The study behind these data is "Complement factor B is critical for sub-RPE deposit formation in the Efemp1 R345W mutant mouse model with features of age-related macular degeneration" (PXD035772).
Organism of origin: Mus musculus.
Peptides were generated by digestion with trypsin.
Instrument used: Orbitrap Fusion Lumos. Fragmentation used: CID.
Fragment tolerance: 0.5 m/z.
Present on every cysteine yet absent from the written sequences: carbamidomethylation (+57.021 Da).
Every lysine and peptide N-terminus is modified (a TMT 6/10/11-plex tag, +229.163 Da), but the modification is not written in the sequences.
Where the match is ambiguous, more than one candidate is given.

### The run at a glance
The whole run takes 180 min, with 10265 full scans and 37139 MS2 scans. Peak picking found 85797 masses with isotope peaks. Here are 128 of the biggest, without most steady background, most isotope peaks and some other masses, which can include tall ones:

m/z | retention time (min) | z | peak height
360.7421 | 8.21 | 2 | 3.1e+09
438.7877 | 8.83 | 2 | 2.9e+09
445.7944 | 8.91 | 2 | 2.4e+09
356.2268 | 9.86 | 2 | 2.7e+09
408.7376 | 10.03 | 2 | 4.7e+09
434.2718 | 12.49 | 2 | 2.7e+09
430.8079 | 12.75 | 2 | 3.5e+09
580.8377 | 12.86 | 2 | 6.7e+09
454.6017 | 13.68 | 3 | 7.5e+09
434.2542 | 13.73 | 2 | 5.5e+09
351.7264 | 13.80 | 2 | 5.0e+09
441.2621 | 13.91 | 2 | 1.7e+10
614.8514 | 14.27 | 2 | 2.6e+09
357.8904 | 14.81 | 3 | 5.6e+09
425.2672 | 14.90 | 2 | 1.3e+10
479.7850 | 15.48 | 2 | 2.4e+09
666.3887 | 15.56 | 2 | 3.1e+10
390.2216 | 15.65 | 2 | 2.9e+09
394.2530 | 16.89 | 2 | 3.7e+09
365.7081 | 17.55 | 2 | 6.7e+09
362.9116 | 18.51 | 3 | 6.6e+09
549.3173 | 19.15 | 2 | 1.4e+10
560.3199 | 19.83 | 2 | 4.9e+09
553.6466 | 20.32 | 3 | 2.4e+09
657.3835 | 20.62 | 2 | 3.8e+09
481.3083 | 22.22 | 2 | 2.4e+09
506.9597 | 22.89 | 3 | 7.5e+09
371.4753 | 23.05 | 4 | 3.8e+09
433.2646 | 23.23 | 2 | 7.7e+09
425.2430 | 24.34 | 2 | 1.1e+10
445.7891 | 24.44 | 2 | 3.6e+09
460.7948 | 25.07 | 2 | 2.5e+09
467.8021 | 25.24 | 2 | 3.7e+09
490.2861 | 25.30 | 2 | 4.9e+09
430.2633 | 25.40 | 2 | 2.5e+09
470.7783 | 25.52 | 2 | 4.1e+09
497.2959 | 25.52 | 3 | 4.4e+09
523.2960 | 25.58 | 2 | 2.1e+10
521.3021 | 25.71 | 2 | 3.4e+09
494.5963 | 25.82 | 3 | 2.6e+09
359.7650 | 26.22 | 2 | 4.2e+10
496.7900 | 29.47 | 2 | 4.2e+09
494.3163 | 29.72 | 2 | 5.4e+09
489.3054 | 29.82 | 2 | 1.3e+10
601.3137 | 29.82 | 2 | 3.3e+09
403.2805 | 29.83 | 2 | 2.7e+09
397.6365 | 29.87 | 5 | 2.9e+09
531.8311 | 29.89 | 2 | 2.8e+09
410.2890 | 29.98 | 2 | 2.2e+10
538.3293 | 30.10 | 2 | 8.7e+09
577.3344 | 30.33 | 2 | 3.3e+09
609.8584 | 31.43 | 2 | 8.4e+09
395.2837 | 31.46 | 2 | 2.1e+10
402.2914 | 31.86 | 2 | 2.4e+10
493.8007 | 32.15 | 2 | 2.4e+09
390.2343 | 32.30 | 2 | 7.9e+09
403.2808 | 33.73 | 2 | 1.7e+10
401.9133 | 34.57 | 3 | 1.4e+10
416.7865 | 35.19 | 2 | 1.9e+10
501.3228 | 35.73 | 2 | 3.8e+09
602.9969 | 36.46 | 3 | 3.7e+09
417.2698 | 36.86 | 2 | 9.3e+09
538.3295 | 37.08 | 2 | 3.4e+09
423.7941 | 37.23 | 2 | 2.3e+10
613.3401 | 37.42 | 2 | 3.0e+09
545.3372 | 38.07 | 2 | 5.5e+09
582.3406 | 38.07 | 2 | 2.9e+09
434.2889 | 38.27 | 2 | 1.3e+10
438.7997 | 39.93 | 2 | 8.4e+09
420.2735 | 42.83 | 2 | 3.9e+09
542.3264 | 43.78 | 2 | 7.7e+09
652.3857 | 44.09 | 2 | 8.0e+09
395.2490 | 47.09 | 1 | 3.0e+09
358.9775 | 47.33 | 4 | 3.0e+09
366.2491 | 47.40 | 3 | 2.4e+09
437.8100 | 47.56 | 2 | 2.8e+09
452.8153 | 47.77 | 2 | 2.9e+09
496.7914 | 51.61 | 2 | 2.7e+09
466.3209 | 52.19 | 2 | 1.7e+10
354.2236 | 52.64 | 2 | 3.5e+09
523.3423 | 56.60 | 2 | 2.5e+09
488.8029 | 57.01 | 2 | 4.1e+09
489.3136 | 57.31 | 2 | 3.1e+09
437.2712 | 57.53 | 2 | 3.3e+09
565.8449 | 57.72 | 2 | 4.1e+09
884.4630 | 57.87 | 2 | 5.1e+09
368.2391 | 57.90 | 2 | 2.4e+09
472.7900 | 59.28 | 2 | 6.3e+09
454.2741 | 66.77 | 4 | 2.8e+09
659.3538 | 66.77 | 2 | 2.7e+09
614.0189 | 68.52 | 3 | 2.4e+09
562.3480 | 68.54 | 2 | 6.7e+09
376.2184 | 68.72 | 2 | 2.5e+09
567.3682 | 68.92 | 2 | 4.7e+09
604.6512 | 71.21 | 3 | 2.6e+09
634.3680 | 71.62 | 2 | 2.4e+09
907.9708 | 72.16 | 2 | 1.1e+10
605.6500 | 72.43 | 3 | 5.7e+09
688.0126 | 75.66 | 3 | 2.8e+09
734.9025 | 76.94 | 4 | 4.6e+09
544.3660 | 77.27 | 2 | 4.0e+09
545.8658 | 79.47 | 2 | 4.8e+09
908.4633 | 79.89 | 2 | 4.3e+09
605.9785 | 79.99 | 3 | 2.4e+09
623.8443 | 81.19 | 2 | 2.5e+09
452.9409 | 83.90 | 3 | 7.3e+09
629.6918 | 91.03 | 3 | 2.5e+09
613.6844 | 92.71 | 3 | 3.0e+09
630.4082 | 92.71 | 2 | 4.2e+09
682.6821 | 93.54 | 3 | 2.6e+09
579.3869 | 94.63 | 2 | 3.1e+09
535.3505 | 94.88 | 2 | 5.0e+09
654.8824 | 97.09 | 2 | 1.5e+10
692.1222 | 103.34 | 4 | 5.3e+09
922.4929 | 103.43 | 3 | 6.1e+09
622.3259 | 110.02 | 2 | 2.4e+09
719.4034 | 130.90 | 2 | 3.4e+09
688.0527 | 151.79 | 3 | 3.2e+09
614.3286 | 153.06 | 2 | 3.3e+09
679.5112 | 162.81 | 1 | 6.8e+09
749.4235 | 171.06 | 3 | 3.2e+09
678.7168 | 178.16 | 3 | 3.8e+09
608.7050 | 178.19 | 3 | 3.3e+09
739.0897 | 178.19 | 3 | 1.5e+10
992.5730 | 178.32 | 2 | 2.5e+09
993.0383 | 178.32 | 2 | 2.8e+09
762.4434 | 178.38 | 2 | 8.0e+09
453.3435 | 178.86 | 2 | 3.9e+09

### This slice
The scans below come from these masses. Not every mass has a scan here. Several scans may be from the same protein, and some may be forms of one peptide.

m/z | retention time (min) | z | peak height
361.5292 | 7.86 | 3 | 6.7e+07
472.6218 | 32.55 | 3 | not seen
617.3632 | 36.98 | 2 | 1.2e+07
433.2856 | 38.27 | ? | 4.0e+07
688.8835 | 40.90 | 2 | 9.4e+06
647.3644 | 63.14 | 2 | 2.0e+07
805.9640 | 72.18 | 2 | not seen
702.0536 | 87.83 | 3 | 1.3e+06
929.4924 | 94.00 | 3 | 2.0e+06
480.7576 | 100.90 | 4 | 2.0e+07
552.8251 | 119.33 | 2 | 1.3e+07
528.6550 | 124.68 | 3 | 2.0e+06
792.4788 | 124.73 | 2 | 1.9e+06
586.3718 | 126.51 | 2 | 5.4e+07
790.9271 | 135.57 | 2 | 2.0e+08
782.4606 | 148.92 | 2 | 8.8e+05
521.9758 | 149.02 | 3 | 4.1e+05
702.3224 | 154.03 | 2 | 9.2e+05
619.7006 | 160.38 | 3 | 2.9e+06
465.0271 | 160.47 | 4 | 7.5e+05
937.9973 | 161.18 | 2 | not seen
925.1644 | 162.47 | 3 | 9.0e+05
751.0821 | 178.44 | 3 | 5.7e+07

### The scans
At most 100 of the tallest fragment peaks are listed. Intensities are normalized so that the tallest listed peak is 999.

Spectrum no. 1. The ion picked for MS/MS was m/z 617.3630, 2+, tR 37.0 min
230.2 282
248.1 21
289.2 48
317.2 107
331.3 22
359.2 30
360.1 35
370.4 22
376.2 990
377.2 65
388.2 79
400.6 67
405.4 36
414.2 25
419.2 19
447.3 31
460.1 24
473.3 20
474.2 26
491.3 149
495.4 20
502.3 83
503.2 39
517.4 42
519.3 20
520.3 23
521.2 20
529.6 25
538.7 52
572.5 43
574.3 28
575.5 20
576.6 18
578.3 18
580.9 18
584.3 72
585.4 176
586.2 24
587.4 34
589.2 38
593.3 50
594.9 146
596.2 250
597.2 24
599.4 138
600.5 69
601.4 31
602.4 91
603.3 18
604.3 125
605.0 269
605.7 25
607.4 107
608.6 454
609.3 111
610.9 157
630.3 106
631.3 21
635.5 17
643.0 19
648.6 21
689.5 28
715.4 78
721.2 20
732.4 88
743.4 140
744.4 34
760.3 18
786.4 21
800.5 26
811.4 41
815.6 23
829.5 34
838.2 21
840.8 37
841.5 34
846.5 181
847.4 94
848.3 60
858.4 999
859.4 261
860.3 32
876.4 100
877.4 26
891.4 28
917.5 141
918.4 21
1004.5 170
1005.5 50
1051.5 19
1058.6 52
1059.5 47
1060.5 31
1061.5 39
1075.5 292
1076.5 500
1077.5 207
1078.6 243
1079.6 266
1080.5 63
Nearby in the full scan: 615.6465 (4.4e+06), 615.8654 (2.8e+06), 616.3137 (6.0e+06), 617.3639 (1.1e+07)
Interpreted peaks: b_6 at 858.4 | y_1 at 376.2 | precursor-18^2 at 608.6 | b_6 iso1 at 859.4 | y_5 at 846.5 | y_2 at 491.3 | y_6 at 917.5 | b_5 at 743.4 | y_3 at 604.3 | b_1 at 317.2 | b_4 at 630.3 | y_5 iso1 at 847.4 | y_4 at 732.4 | b_3 at 502.3 | b_2 at 388.2 | y_1 iso1 at 377.2 | a_1 at 289.2 | a_2 at 360.1 | y_3-17 at 587.4 | y_5-17 at 829.5 | b_5 iso1 at 744.4 | y_1-17 at 359.2 | y_6 iso1 at 918.4 | b_4 iso1 at 631.3 | y_2-18 at 473.3
Possible peptides:
- SANQLDK - 0.99

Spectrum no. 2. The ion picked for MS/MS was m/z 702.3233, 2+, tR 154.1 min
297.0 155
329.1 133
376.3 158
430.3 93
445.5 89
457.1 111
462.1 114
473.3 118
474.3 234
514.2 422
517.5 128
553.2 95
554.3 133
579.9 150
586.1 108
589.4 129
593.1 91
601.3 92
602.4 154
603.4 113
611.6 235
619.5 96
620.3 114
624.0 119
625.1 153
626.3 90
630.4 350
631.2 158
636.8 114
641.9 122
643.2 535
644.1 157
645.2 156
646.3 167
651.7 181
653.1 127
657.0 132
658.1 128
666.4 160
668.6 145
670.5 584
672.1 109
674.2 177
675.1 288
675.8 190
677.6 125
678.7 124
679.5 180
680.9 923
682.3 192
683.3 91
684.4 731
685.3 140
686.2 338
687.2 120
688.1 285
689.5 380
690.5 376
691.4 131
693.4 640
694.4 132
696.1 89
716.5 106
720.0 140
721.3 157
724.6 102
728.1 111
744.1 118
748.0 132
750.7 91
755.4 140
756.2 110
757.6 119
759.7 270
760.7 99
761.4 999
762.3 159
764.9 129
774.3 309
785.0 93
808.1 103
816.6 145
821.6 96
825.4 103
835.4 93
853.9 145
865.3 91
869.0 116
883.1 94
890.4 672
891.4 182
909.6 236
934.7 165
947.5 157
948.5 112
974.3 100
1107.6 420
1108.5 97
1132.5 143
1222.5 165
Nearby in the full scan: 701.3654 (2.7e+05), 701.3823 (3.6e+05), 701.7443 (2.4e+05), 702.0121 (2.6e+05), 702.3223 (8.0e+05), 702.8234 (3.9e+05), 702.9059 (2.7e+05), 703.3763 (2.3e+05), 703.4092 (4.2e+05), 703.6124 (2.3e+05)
Interpreted peaks: b_5 at 761.4 | b_6 at 890.4 | precursor-18^2 at 693.4 | y_5 at 643.2 | y_4 at 514.2 | b_8 at 1107.6 | b_4 at 630.4 | y_6 at 774.3 | b_6 iso1 at 891.4 | b_9 at 1222.5 | b_5 iso1 at 762.3 | b_7 at 947.5 | y_5 iso1 at 644.1 | y_2 at 297.0 | a_4 at 602.4 | b_7 iso1 at 948.5 | y_3 at 457.1 | y_8 at 974.3 | b_8 iso1 at 1108.5 | b_2 at 430.3
Possible peptides:
- VTSLMEGCDY - 0.99

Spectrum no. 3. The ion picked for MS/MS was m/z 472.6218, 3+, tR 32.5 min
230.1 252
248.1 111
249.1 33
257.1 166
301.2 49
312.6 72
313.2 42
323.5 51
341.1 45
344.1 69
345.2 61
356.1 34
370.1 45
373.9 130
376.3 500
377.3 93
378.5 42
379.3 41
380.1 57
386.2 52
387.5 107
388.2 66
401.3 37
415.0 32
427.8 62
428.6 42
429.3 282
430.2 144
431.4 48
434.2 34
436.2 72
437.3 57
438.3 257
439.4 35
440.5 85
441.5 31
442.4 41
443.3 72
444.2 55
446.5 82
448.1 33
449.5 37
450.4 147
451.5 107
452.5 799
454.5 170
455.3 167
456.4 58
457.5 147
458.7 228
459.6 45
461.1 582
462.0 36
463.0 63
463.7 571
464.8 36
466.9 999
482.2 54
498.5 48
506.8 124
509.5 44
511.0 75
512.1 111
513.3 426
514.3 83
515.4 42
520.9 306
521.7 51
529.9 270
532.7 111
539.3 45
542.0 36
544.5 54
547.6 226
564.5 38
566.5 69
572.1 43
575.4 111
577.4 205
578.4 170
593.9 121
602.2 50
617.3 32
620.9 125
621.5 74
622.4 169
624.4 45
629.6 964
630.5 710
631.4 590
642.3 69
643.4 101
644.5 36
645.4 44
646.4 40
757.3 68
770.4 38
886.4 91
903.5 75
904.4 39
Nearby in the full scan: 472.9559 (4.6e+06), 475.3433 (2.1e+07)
Interpreted peaks: precursor-18^3 at 466.9 | b_5^2 at 452.5 | y_1 at 376.3 | y_2 at 513.3 | b_6^2 at 520.9 | y_2^2 at 257.1 | y_1 iso1 at 377.3 | y_2 iso1 at 514.3 | b_5 at 903.5 | y_3 at 642.3 | b_5 iso1 at 904.4 | y_4 at 770.4
Possible peptides:
- RIFQEHK - 0.99

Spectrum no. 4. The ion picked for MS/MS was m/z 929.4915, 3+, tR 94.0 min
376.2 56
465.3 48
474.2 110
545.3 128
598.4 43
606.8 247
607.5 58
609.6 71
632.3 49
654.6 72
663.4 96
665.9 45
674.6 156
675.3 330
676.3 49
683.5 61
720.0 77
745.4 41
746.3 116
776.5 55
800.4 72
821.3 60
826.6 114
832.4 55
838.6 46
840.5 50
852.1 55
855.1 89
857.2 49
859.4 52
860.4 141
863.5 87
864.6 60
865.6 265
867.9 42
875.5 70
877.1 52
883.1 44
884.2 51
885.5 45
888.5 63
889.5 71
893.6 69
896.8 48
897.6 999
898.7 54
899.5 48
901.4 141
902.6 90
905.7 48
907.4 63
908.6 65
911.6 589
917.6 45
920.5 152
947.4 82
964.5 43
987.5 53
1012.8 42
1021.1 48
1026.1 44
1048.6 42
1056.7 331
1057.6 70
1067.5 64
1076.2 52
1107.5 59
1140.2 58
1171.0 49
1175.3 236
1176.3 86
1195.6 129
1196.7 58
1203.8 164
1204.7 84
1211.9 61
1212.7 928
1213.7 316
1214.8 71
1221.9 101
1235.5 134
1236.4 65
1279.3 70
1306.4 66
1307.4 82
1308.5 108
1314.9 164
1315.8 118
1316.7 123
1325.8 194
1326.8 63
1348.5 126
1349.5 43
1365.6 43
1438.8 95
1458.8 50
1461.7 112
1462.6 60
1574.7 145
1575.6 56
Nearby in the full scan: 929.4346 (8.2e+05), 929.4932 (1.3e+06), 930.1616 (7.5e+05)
Interpreted peaks: y_8 at 1212.7 | y_16^2 at 1056.7 | b_4 at 675.3 | y_8 iso1 at 1213.7 | y_8^2 at 606.8 | y_9 at 1325.8 | y_13^2 at 920.5 | b_12 at 1574.7 | b_6 at 860.4 | b_9 at 1235.5 | y_8-17 at 1195.6 | b_10 at 1348.5 | b_5 at 746.3 | b_11 at 1461.7 | b_7^2 at 474.2 | y_19^2 at 1221.9 | y_9^2 at 663.4 | y_10 at 1438.8 | b_7 at 947.4 | y_10^2 at 720.0 | b_9 iso1 at 1236.4 | y_9 iso1 at 1326.8 | b_11 iso1 at 1462.6 | b_8 at 1107.5 | y_8-17 iso1 at 1196.7 | y_1 at 376.2 | b_12 iso1 at 1575.6 | y_11^2 at 776.5 | y_6 at 987.5 | y_12^2 at 840.5 | b_4 iso1 at 676.3 | y_15^2 at 1021.1 | b_10 iso1 at 1349.5 | y_4 at 745.4
Possible peptides:
- N(+0.98)TNDANSCQIIIPQNQVNRK - 0.55
- NTN(+0.98)DANSCQIIIPQNQVNRK - 0.40
The doubt is over which residue is modified.

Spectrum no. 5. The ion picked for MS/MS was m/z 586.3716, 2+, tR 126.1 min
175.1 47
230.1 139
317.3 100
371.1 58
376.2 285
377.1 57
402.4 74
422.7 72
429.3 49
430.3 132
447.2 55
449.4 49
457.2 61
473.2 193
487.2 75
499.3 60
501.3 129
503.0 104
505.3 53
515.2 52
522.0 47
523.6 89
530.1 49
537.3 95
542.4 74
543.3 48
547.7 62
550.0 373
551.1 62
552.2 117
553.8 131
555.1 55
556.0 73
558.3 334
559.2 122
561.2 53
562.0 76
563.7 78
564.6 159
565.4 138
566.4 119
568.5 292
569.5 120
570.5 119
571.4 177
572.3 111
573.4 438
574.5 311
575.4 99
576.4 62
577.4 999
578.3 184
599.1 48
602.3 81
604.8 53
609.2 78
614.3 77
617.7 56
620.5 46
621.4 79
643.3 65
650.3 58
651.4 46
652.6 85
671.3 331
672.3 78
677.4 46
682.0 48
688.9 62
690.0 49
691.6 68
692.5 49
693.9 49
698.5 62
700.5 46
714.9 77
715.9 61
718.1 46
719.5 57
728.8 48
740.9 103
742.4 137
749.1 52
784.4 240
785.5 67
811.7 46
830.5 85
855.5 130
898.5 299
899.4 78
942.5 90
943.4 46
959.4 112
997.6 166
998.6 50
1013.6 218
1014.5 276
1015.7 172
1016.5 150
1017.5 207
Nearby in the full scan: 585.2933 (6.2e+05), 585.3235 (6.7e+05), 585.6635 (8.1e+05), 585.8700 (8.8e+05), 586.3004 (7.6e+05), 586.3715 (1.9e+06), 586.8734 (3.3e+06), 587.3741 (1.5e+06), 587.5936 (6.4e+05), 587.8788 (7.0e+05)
Interpreted peaks: precursor-18^2 at 577.4 | b_3 at 558.3 | b_4 at 671.3 | b_6 at 898.5 | b_5 at 784.4 | b_7 at 997.6 | y_6 at 742.4 | b_2 at 430.3 | y_7 at 855.5 | y_4 at 501.3 | b_3 iso1 at 559.2 | b_1 at 317.3 | b_4 iso1 at 672.3 | b_6 iso1 at 899.4 | y_5 at 614.3 | b_5 iso1 at 785.5 | y_3-17 at 371.1 | b_7 iso1 at 998.6 | y_1 at 175.1
Possible peptides:
- SLQLINVR - 0.99

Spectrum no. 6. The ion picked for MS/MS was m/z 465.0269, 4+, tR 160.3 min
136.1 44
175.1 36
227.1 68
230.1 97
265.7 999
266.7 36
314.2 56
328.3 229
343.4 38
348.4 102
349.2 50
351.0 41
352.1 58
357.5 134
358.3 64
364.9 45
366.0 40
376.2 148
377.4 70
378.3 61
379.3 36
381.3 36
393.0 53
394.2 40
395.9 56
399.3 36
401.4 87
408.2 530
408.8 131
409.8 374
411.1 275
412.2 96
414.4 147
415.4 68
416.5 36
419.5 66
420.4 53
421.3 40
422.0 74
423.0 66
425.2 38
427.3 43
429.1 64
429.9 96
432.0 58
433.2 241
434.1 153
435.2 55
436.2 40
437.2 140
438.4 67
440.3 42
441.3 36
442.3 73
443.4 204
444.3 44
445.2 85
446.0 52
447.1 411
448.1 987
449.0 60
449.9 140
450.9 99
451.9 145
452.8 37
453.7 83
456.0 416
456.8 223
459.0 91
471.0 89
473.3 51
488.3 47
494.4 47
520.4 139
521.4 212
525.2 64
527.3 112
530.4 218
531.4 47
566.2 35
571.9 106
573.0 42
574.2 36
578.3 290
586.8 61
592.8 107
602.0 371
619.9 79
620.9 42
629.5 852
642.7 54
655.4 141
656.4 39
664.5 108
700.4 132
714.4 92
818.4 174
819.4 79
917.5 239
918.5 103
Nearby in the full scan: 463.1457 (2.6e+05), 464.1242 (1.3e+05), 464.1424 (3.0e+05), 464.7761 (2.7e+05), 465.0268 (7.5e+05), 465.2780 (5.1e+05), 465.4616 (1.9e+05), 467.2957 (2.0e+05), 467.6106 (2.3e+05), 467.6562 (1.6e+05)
Interpreted peaks: y_3^2 at 265.7 | b_5^2 at 409.8 | y_9^2 at 602.0 | y_2 at 433.2 | b_6 at 917.5 | y_3 at 530.4 | b_5 at 818.4 | y_1 at 376.2 | b_4 at 655.4 | y_8^2 at 520.4 | b_3 at 527.3 | b_10^2 at 664.5 | b_6 iso1 at 918.5 | y_5 at 714.4 | y_7^2 at 471.0 | b_5 iso1 at 819.4 | y_3 iso1 at 531.4 | Y immonium at 136.1 | b_4 iso1 at 656.4
Possible peptides:
- LALQYVPEPSPGK - 0.99

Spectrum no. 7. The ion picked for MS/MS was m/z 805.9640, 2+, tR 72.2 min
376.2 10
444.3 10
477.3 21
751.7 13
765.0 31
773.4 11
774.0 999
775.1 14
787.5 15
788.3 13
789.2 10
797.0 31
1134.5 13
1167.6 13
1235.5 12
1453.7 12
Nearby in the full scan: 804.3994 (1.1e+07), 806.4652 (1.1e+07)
Interpreted peaks: precursor-18^2 at 797.0 | y_2 at 477.3 | b_8 at 1134.5 | b_9 at 1235.5 | b_2 at 444.3 | y_1 at 376.2
Possible peptides:
- TLSTQM(+15.99)NITK - 0.90

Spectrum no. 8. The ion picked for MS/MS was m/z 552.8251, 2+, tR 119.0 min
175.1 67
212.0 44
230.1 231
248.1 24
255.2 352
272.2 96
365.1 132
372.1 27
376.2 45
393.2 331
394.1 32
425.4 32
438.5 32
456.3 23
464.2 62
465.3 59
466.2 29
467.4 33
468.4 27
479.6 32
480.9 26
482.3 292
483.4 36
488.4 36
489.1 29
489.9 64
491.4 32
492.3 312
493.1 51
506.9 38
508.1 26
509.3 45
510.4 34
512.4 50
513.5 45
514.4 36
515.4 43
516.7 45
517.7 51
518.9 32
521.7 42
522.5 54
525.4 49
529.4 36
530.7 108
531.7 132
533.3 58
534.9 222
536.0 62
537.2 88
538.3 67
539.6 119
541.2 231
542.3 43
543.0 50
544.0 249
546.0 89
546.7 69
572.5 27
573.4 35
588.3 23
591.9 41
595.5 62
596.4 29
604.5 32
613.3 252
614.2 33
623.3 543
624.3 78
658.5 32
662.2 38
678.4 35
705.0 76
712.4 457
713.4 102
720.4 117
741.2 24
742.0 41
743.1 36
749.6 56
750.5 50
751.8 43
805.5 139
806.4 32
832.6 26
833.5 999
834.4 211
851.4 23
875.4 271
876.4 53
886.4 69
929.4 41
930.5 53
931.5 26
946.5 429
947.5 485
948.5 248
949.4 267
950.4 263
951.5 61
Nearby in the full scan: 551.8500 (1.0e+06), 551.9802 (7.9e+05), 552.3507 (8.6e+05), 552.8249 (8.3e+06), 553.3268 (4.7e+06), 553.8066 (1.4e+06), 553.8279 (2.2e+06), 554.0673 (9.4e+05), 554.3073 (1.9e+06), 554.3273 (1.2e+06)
Interpreted peaks: b_5 at 833.5 | b_3 at 623.3 | y_6 at 712.4 | y_2-17 at 255.2 | b_1 at 393.2 | b_2 at 492.3 | y_4 at 482.3 | y_5 at 613.3 | precursor-18^2 at 544.0 | b_5 iso1 at 834.4 | a_5 at 805.5 | a_1 at 365.1 | b_4 at 720.4 | y_6 iso1 at 713.4 | y_2 at 272.2 | b_3 iso1 at 624.3 | y_1 at 175.1 | b_6 at 930.5 | b_2 iso1 at 493.1 | y_4 iso1 at 483.4 | y_5 iso1 at 614.2 | b_1 iso1 at 394.1 | b_6 iso1 at 931.5
Possible peptides:
- YVMPLPR - 0.99

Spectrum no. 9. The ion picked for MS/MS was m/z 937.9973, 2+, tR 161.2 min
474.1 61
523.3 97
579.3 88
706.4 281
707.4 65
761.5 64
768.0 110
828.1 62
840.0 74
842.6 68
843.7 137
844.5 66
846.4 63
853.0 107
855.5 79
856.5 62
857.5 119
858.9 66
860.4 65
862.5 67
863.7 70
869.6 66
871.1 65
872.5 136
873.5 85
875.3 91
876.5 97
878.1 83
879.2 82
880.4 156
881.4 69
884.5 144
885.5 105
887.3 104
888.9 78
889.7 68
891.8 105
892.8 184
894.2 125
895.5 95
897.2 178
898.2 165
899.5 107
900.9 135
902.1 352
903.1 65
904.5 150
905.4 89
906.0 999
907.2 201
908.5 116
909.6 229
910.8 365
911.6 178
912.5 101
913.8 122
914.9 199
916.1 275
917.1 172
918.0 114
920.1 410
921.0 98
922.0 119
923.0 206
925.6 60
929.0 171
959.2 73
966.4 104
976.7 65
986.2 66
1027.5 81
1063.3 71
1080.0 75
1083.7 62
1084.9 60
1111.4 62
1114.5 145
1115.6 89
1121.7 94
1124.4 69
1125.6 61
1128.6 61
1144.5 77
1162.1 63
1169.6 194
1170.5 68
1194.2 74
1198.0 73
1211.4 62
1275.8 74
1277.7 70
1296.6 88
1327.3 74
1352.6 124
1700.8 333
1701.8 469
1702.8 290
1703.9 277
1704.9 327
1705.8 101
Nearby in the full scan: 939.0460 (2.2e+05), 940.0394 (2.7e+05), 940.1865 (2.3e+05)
Interpreted peaks: no ion series assigned
Possible peptides: no confident match

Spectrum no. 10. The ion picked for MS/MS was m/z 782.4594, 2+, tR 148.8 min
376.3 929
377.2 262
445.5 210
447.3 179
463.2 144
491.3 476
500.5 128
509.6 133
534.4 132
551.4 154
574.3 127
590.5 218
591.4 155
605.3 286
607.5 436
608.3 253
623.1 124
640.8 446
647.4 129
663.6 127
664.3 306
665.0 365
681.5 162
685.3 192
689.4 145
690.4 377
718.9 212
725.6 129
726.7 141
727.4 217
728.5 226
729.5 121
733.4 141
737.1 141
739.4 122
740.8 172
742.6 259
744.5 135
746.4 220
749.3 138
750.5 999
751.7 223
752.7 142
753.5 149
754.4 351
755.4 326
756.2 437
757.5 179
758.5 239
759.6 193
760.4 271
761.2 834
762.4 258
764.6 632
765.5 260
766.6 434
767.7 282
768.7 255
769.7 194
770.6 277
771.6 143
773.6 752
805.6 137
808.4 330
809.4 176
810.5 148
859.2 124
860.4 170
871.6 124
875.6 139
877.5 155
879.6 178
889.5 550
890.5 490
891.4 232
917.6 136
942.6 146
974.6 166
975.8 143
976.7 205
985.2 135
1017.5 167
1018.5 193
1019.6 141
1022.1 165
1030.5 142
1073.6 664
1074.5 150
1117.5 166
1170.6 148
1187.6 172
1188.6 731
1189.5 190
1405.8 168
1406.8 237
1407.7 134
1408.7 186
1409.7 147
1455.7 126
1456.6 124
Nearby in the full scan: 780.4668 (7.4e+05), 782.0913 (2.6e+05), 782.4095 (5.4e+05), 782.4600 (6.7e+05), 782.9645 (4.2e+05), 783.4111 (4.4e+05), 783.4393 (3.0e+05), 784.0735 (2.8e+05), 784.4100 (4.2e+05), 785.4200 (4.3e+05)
Interpreted peaks: y_1 at 376.3 | precursor-18^2 at 773.6 | b_9 at 1188.6 | y_8 at 1073.6 | y_6 at 889.5 | y_2 or b_2 at 491.3 | b_1 at 377.2 | y_3 at 590.5 | y_6^2 at 445.5 | y_7 at 976.7 | b_9 iso1 at 1189.5 | y_9 at 1187.6 | b_7 at 974.6 | y_8 iso1 at 1074.5 | b_9-18 at 1170.6 | y_4 at 689.4 | a_4 at 647.4
Possible peptides:
- FNPSLSVVDK - 0.99

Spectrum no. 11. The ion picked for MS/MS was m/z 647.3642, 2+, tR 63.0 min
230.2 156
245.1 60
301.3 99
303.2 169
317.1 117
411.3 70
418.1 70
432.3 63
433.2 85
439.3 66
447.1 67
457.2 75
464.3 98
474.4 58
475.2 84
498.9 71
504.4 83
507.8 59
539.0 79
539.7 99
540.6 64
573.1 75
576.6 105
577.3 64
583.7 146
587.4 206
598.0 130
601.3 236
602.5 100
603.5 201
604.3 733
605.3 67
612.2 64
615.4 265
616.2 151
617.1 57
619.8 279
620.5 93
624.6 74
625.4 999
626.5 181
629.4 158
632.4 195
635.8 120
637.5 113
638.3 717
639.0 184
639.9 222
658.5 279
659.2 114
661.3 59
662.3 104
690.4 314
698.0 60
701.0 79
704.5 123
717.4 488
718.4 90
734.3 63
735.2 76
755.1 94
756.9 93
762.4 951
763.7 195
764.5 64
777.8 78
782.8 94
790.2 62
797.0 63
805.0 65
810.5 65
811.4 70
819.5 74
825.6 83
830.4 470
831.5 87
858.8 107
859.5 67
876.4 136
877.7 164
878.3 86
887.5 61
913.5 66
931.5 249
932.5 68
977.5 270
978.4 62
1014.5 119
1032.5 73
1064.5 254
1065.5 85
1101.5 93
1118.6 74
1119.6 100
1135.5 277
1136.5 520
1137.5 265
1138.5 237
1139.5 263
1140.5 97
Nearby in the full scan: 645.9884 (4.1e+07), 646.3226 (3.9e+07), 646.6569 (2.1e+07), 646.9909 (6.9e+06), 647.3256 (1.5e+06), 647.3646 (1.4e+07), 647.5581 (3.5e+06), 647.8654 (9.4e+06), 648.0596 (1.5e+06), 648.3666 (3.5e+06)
Interpreted peaks: b_4 at 604.3 | precursor-18^2 at 638.3 | b_5 at 717.4 | b_6 at 830.4 | y_6 at 690.4 | y_9 at 977.5 | b_7 at 931.5 | y_8 at 876.4 | b_8-18 at 1014.5 | b_1 at 317.1 | b_9 at 1119.6 | y_4 at 464.3 | b_9-18 at 1101.5 | b_5 iso1 at 718.4 | b_6 iso1 at 831.5 | b_3 at 475.2 | b_3-18 at 457.2 | y_7 at 819.5 | b_8 at 1032.5 | b_2 at 418.1 | b_7 iso1 at 932.5 | y_8-17 at 859.5 | b_4 iso1 at 605.3 | b_7-18 at 913.5 | y_5 at 577.3 | y_9 iso1 at 978.4 | y_2-17 at 245.1
Possible peptides:
- STGELLTTSR - 0.99

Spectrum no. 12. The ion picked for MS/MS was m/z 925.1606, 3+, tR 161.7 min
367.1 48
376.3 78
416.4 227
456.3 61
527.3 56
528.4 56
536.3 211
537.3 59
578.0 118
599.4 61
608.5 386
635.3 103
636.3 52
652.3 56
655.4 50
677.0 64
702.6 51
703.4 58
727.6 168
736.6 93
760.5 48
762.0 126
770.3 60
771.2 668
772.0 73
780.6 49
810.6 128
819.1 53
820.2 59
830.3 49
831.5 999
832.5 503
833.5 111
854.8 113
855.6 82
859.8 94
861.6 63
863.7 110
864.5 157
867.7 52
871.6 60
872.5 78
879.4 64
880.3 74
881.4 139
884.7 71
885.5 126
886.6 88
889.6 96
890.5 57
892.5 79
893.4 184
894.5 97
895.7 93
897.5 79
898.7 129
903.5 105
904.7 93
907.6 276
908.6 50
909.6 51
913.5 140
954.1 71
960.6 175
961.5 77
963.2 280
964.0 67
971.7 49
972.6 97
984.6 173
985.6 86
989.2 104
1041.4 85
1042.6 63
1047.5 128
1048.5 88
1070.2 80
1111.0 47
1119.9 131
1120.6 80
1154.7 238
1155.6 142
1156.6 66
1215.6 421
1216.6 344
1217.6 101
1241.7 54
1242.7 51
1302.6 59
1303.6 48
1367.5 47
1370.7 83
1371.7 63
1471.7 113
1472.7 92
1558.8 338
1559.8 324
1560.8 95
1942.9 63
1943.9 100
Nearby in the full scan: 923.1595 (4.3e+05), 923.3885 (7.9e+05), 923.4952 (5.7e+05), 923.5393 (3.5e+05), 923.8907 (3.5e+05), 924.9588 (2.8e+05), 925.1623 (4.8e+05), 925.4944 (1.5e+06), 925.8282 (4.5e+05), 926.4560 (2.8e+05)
Interpreted peaks: y_5 at 831.5 | b_13-18^2 at 771.2 | y_5 iso1 at 832.5 | y_9 at 1215.6 | y_9^2 at 608.5 | y_9 iso1 at 1216.6 | b_13 at 1558.8 | b_13 iso1 at 1559.8 | b_17-18^2 at 963.2 | b_16^2 at 907.6 | b_9 at 1154.7 | y_5^2 at 416.4 | y_2 at 536.3 | y_6 at 960.6 | b_7 at 984.6 | b_12-18^2 at 727.6 | b_9 iso1 at 1155.6 | b_20^2 at 1119.9 | b_16-18^2 at 898.7 | y_13^2 at 810.6 | y_7 at 1047.5 | b_6 at 885.5 | b_9^2 at 578.0 | b_12 at 1471.7 | b_15^2 at 863.7 | y_3 at 635.3 | b_12^2 at 736.6 | b_12 iso1 at 1472.7 | y_7 iso1 at 1048.5 | b_6 iso1 at 886.6 | b_7 iso1 at 985.6 | b_11 at 1370.7 | b_19^2 at 1070.2 | y_1 at 376.3 | y_6 iso1 at 961.5 | b_11-18^2 at 677.0 | b_17 at 1942.9 | b_11 iso1 at 1371.7 | b_2 at 456.3 | y_10 at 1302.6 | y_2 iso1 at 537.3 | b_3 at 527.3 | b_10 at 1241.7 | y_3 iso1 at 636.3 | b_10 iso1 at 1242.7 | y_11^2 at 702.6 | b_4 at 655.4 | y_10 iso1 at 1303.6
Possible peptides:
- IIAQN(+0.98)DVGLSETSPASEPVVCK - 0.95

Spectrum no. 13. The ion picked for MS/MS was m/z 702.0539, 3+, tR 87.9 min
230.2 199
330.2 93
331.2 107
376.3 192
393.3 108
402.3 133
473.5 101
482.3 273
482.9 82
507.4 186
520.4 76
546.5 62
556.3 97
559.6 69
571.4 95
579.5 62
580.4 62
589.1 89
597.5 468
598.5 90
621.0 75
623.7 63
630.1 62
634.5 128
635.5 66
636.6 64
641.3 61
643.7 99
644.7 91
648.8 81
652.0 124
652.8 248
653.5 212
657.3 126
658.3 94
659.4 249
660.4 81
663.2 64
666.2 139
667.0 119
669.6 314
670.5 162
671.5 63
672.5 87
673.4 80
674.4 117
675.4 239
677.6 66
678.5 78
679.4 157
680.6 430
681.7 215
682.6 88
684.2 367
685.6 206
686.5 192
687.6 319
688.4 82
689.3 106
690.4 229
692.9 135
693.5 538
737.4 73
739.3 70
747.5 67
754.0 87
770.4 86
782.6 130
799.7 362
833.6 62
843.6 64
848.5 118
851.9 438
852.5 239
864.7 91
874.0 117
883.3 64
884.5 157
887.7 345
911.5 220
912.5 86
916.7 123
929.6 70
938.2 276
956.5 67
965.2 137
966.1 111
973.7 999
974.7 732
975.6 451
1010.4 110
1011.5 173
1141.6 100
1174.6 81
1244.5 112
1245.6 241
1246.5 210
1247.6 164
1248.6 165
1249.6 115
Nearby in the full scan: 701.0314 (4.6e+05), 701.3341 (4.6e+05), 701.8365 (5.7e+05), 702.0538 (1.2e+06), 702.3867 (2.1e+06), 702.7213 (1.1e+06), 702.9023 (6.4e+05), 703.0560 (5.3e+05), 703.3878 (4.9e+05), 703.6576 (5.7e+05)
Interpreted peaks: y_4 at 693.5 | y_8^2 at 597.5 | y_13^2 at 851.9 | b_13^2 at 799.7 | y_14^2 at 887.7 | b_5 at 669.6 | b_7 at 911.5 | y_1 at 376.3 | y_2 at 507.4 | b_5 iso1 at 670.5 | b_2 at 402.3 | b_6 at 782.6 | b_1 at 331.2 | b_9 at 1141.6 | b_9^2 at 571.4 | y_11^2 at 754.0 | b_7 iso1 at 912.5 | b_4-18 at 580.4
Possible peptides:
- TAPVALETENRGEMK - 0.99

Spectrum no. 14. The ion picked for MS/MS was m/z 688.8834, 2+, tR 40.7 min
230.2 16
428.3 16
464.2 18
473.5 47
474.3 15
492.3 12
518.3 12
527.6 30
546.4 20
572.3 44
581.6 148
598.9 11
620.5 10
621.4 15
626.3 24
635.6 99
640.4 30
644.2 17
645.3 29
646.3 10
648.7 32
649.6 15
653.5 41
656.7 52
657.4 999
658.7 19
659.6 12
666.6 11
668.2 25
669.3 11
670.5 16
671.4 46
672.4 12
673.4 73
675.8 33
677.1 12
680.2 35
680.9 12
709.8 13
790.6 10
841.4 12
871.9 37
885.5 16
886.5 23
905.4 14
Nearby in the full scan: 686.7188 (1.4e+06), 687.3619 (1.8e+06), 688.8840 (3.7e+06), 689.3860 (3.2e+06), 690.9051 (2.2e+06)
Interpreted peaks: y_2 at 473.5 | y_4-18 at 626.3 | b_6-18 at 886.5
Possible peptides:
- M(+15.99)DLQGNPK - 0.90

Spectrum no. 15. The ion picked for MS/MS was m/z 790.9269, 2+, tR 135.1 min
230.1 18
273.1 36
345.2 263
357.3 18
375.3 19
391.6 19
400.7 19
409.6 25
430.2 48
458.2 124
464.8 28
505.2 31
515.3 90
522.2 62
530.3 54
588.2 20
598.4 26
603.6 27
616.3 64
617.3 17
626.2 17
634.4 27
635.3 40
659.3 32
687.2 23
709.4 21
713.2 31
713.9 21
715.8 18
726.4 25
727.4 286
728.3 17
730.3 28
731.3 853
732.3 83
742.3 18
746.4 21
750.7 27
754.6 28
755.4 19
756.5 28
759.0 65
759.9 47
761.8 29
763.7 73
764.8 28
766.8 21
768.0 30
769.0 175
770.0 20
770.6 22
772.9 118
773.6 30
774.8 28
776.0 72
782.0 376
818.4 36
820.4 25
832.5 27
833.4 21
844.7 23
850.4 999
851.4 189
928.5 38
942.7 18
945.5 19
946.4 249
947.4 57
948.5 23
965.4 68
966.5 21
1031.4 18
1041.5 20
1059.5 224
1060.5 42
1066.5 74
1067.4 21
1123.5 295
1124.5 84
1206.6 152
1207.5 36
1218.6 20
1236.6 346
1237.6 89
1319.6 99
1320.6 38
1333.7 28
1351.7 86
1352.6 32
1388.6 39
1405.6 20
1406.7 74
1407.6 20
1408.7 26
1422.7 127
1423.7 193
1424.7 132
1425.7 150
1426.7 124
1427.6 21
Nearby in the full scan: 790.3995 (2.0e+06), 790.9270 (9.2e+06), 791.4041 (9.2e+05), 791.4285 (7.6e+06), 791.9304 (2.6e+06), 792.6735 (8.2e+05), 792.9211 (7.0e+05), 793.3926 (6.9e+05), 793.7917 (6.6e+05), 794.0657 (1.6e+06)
Interpreted peaks: y_7 at 850.4 | b_5 at 731.3 | precursor-18^2 at 782.0 | y_11 at 1236.6 | y_10 at 1123.5 | b_1 at 345.2 | b_7 at 946.4 | b_8 at 1059.5 | y_7 iso1 at 851.4 | b_9 at 1206.6 | b_2 at 458.2 | b_10 at 1319.6 | b_3 at 515.3 | y_11 iso1 at 1237.6 | y_10 iso1 at 1124.5 | b_5 iso1 at 732.3 | b_11 at 1406.7 | y_9 at 1066.5 | y_8 at 965.4 | b_4 at 616.3 | y_4 at 522.2 | a_2 at 430.2 | b_8 iso1 at 1060.5 | y_5 at 635.3 | b_11-18 at 1388.6 | b_10 iso1 at 1320.6 | b_6 at 818.4 | b_9 iso1 at 1207.5 | y_4-17 at 505.2 | y_7-18 at 832.5 | b_4-18 at 598.4 | y_6-17 at 746.4 | y_9 iso1 at 1067.4 | y_8 iso1 at 966.5 | b_8-18 at 1041.5 | b_11 iso1 at 1407.6 | y_11-18 at 1218.6
Possible peptides:
- DLGTDSQIFISR - 0.99

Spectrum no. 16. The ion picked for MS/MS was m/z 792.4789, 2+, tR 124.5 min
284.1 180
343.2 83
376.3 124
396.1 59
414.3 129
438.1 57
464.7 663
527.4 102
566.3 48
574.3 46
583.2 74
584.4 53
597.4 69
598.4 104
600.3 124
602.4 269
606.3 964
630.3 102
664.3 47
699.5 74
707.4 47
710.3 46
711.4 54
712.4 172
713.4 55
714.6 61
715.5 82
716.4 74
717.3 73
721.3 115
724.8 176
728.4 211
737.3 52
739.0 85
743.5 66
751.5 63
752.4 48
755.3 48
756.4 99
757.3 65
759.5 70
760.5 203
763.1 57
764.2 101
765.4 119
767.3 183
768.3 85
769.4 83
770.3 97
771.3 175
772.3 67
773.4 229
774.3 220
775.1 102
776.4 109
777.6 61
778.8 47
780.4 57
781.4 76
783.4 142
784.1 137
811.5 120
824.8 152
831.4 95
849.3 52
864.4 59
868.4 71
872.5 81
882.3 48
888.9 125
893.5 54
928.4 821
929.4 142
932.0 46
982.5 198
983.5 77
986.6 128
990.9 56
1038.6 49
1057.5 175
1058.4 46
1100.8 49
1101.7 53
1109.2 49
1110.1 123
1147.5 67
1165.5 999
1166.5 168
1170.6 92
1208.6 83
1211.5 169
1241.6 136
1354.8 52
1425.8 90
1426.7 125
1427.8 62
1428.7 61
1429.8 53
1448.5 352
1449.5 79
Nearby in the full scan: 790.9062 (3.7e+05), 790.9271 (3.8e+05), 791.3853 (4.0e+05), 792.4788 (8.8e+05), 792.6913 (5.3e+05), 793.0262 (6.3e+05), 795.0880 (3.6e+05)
Interpreted peaks: y_3 at 602.4 | y_5 at 773.4 | b_8 at 982.5 | y_8 at 1057.5 | b_5 at 712.4 | precursor-18^2 at 783.4 | y_10 at 1241.6 | b_2 at 414.3 | y_7 at 986.6 | y_1 at 376.3 | b_6 at 811.5 | b_4 at 598.4 | b_3 at 527.4 | y_5-17 at 756.4 | y_9 at 1170.6 | b_1 at 343.2 | b_10 at 1208.6 | y_6 at 872.5 | b_8 iso1 at 983.5 | y_4 at 716.4 | b_7 at 868.4 | b_5 iso1 at 713.4 | y_5-18 at 755.3 | y_8 iso1 at 1058.4
Possible peptides:
- IALANVGNPEK - 0.99

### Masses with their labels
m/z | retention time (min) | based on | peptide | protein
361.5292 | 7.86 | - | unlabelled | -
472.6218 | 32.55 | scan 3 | RIFQEHK | Tln2
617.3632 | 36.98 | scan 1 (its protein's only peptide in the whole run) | SANQLDK | Mtss2 (rests on one peptide)
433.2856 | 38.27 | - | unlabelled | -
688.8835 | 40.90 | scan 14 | M(+15.99)DLQGNPK | Mybphl
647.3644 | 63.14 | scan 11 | STGELLTTSR | Ecsit
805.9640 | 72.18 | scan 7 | TLSTQM(+15.99)NITK | Ttn
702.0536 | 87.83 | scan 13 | TAPVALETENRGEMK | Sytl2
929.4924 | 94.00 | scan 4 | N(+0.98)TNDANSCQIIIPQNQVNRK (site uncertain) | Gdi2 (or a close relative)
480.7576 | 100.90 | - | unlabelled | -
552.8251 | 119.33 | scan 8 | YVMPLPR | Ttn
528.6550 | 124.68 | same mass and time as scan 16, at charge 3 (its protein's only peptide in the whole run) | IALANVGNPEK | Cwf19l1 (rests on one peptide)
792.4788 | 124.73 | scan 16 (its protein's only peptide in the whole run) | IALANVGNPEK | Cwf19l1 (rests on one peptide)
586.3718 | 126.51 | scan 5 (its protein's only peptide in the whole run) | SLQLINVR | Impg2 (rests on one peptide)
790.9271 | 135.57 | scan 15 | DLGTDSQIFISR | Gdi2
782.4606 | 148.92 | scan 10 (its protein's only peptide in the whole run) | FNPSLSVVDK | Zdhhc13 (rests on one peptide)
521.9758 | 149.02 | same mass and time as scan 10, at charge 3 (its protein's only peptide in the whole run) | FNPSLSVVDK | Zdhhc13 (rests on one peptide)
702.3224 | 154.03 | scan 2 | VTSLMEGCDY | Ttn
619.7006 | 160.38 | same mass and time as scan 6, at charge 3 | LALQYVPEPSPGK | Sytl2
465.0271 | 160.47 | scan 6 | LALQYVPEPSPGK | Sytl2
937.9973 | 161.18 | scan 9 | unlabelled | -
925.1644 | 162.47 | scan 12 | IIAQN(+0.98)DVGLSETSPASEPVVCK | Ttn
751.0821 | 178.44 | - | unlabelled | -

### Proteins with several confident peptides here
- Scans 2, 7, 8 and 12: 4 peptides of Titin (Ttn, A2ASS6). These scans cover residues 31091-31100, 32193-32214, 33824-33830 and 34832-34841 of its 35213 residues.
- Scans 4 and 15: 2 peptides of Rab GDP dissociation inhibitor beta (Gdi2, Q61598). These scans cover residues 310-329 and 391-402 of its 445 residues. 1 of the peptides could also come from a close relative.
- Scans 6 and 13: 2 peptides of Synaptotagmin-like protein 2 (Sytl2, Q99N50). These scans cover residues 775-802 of its 950 residues.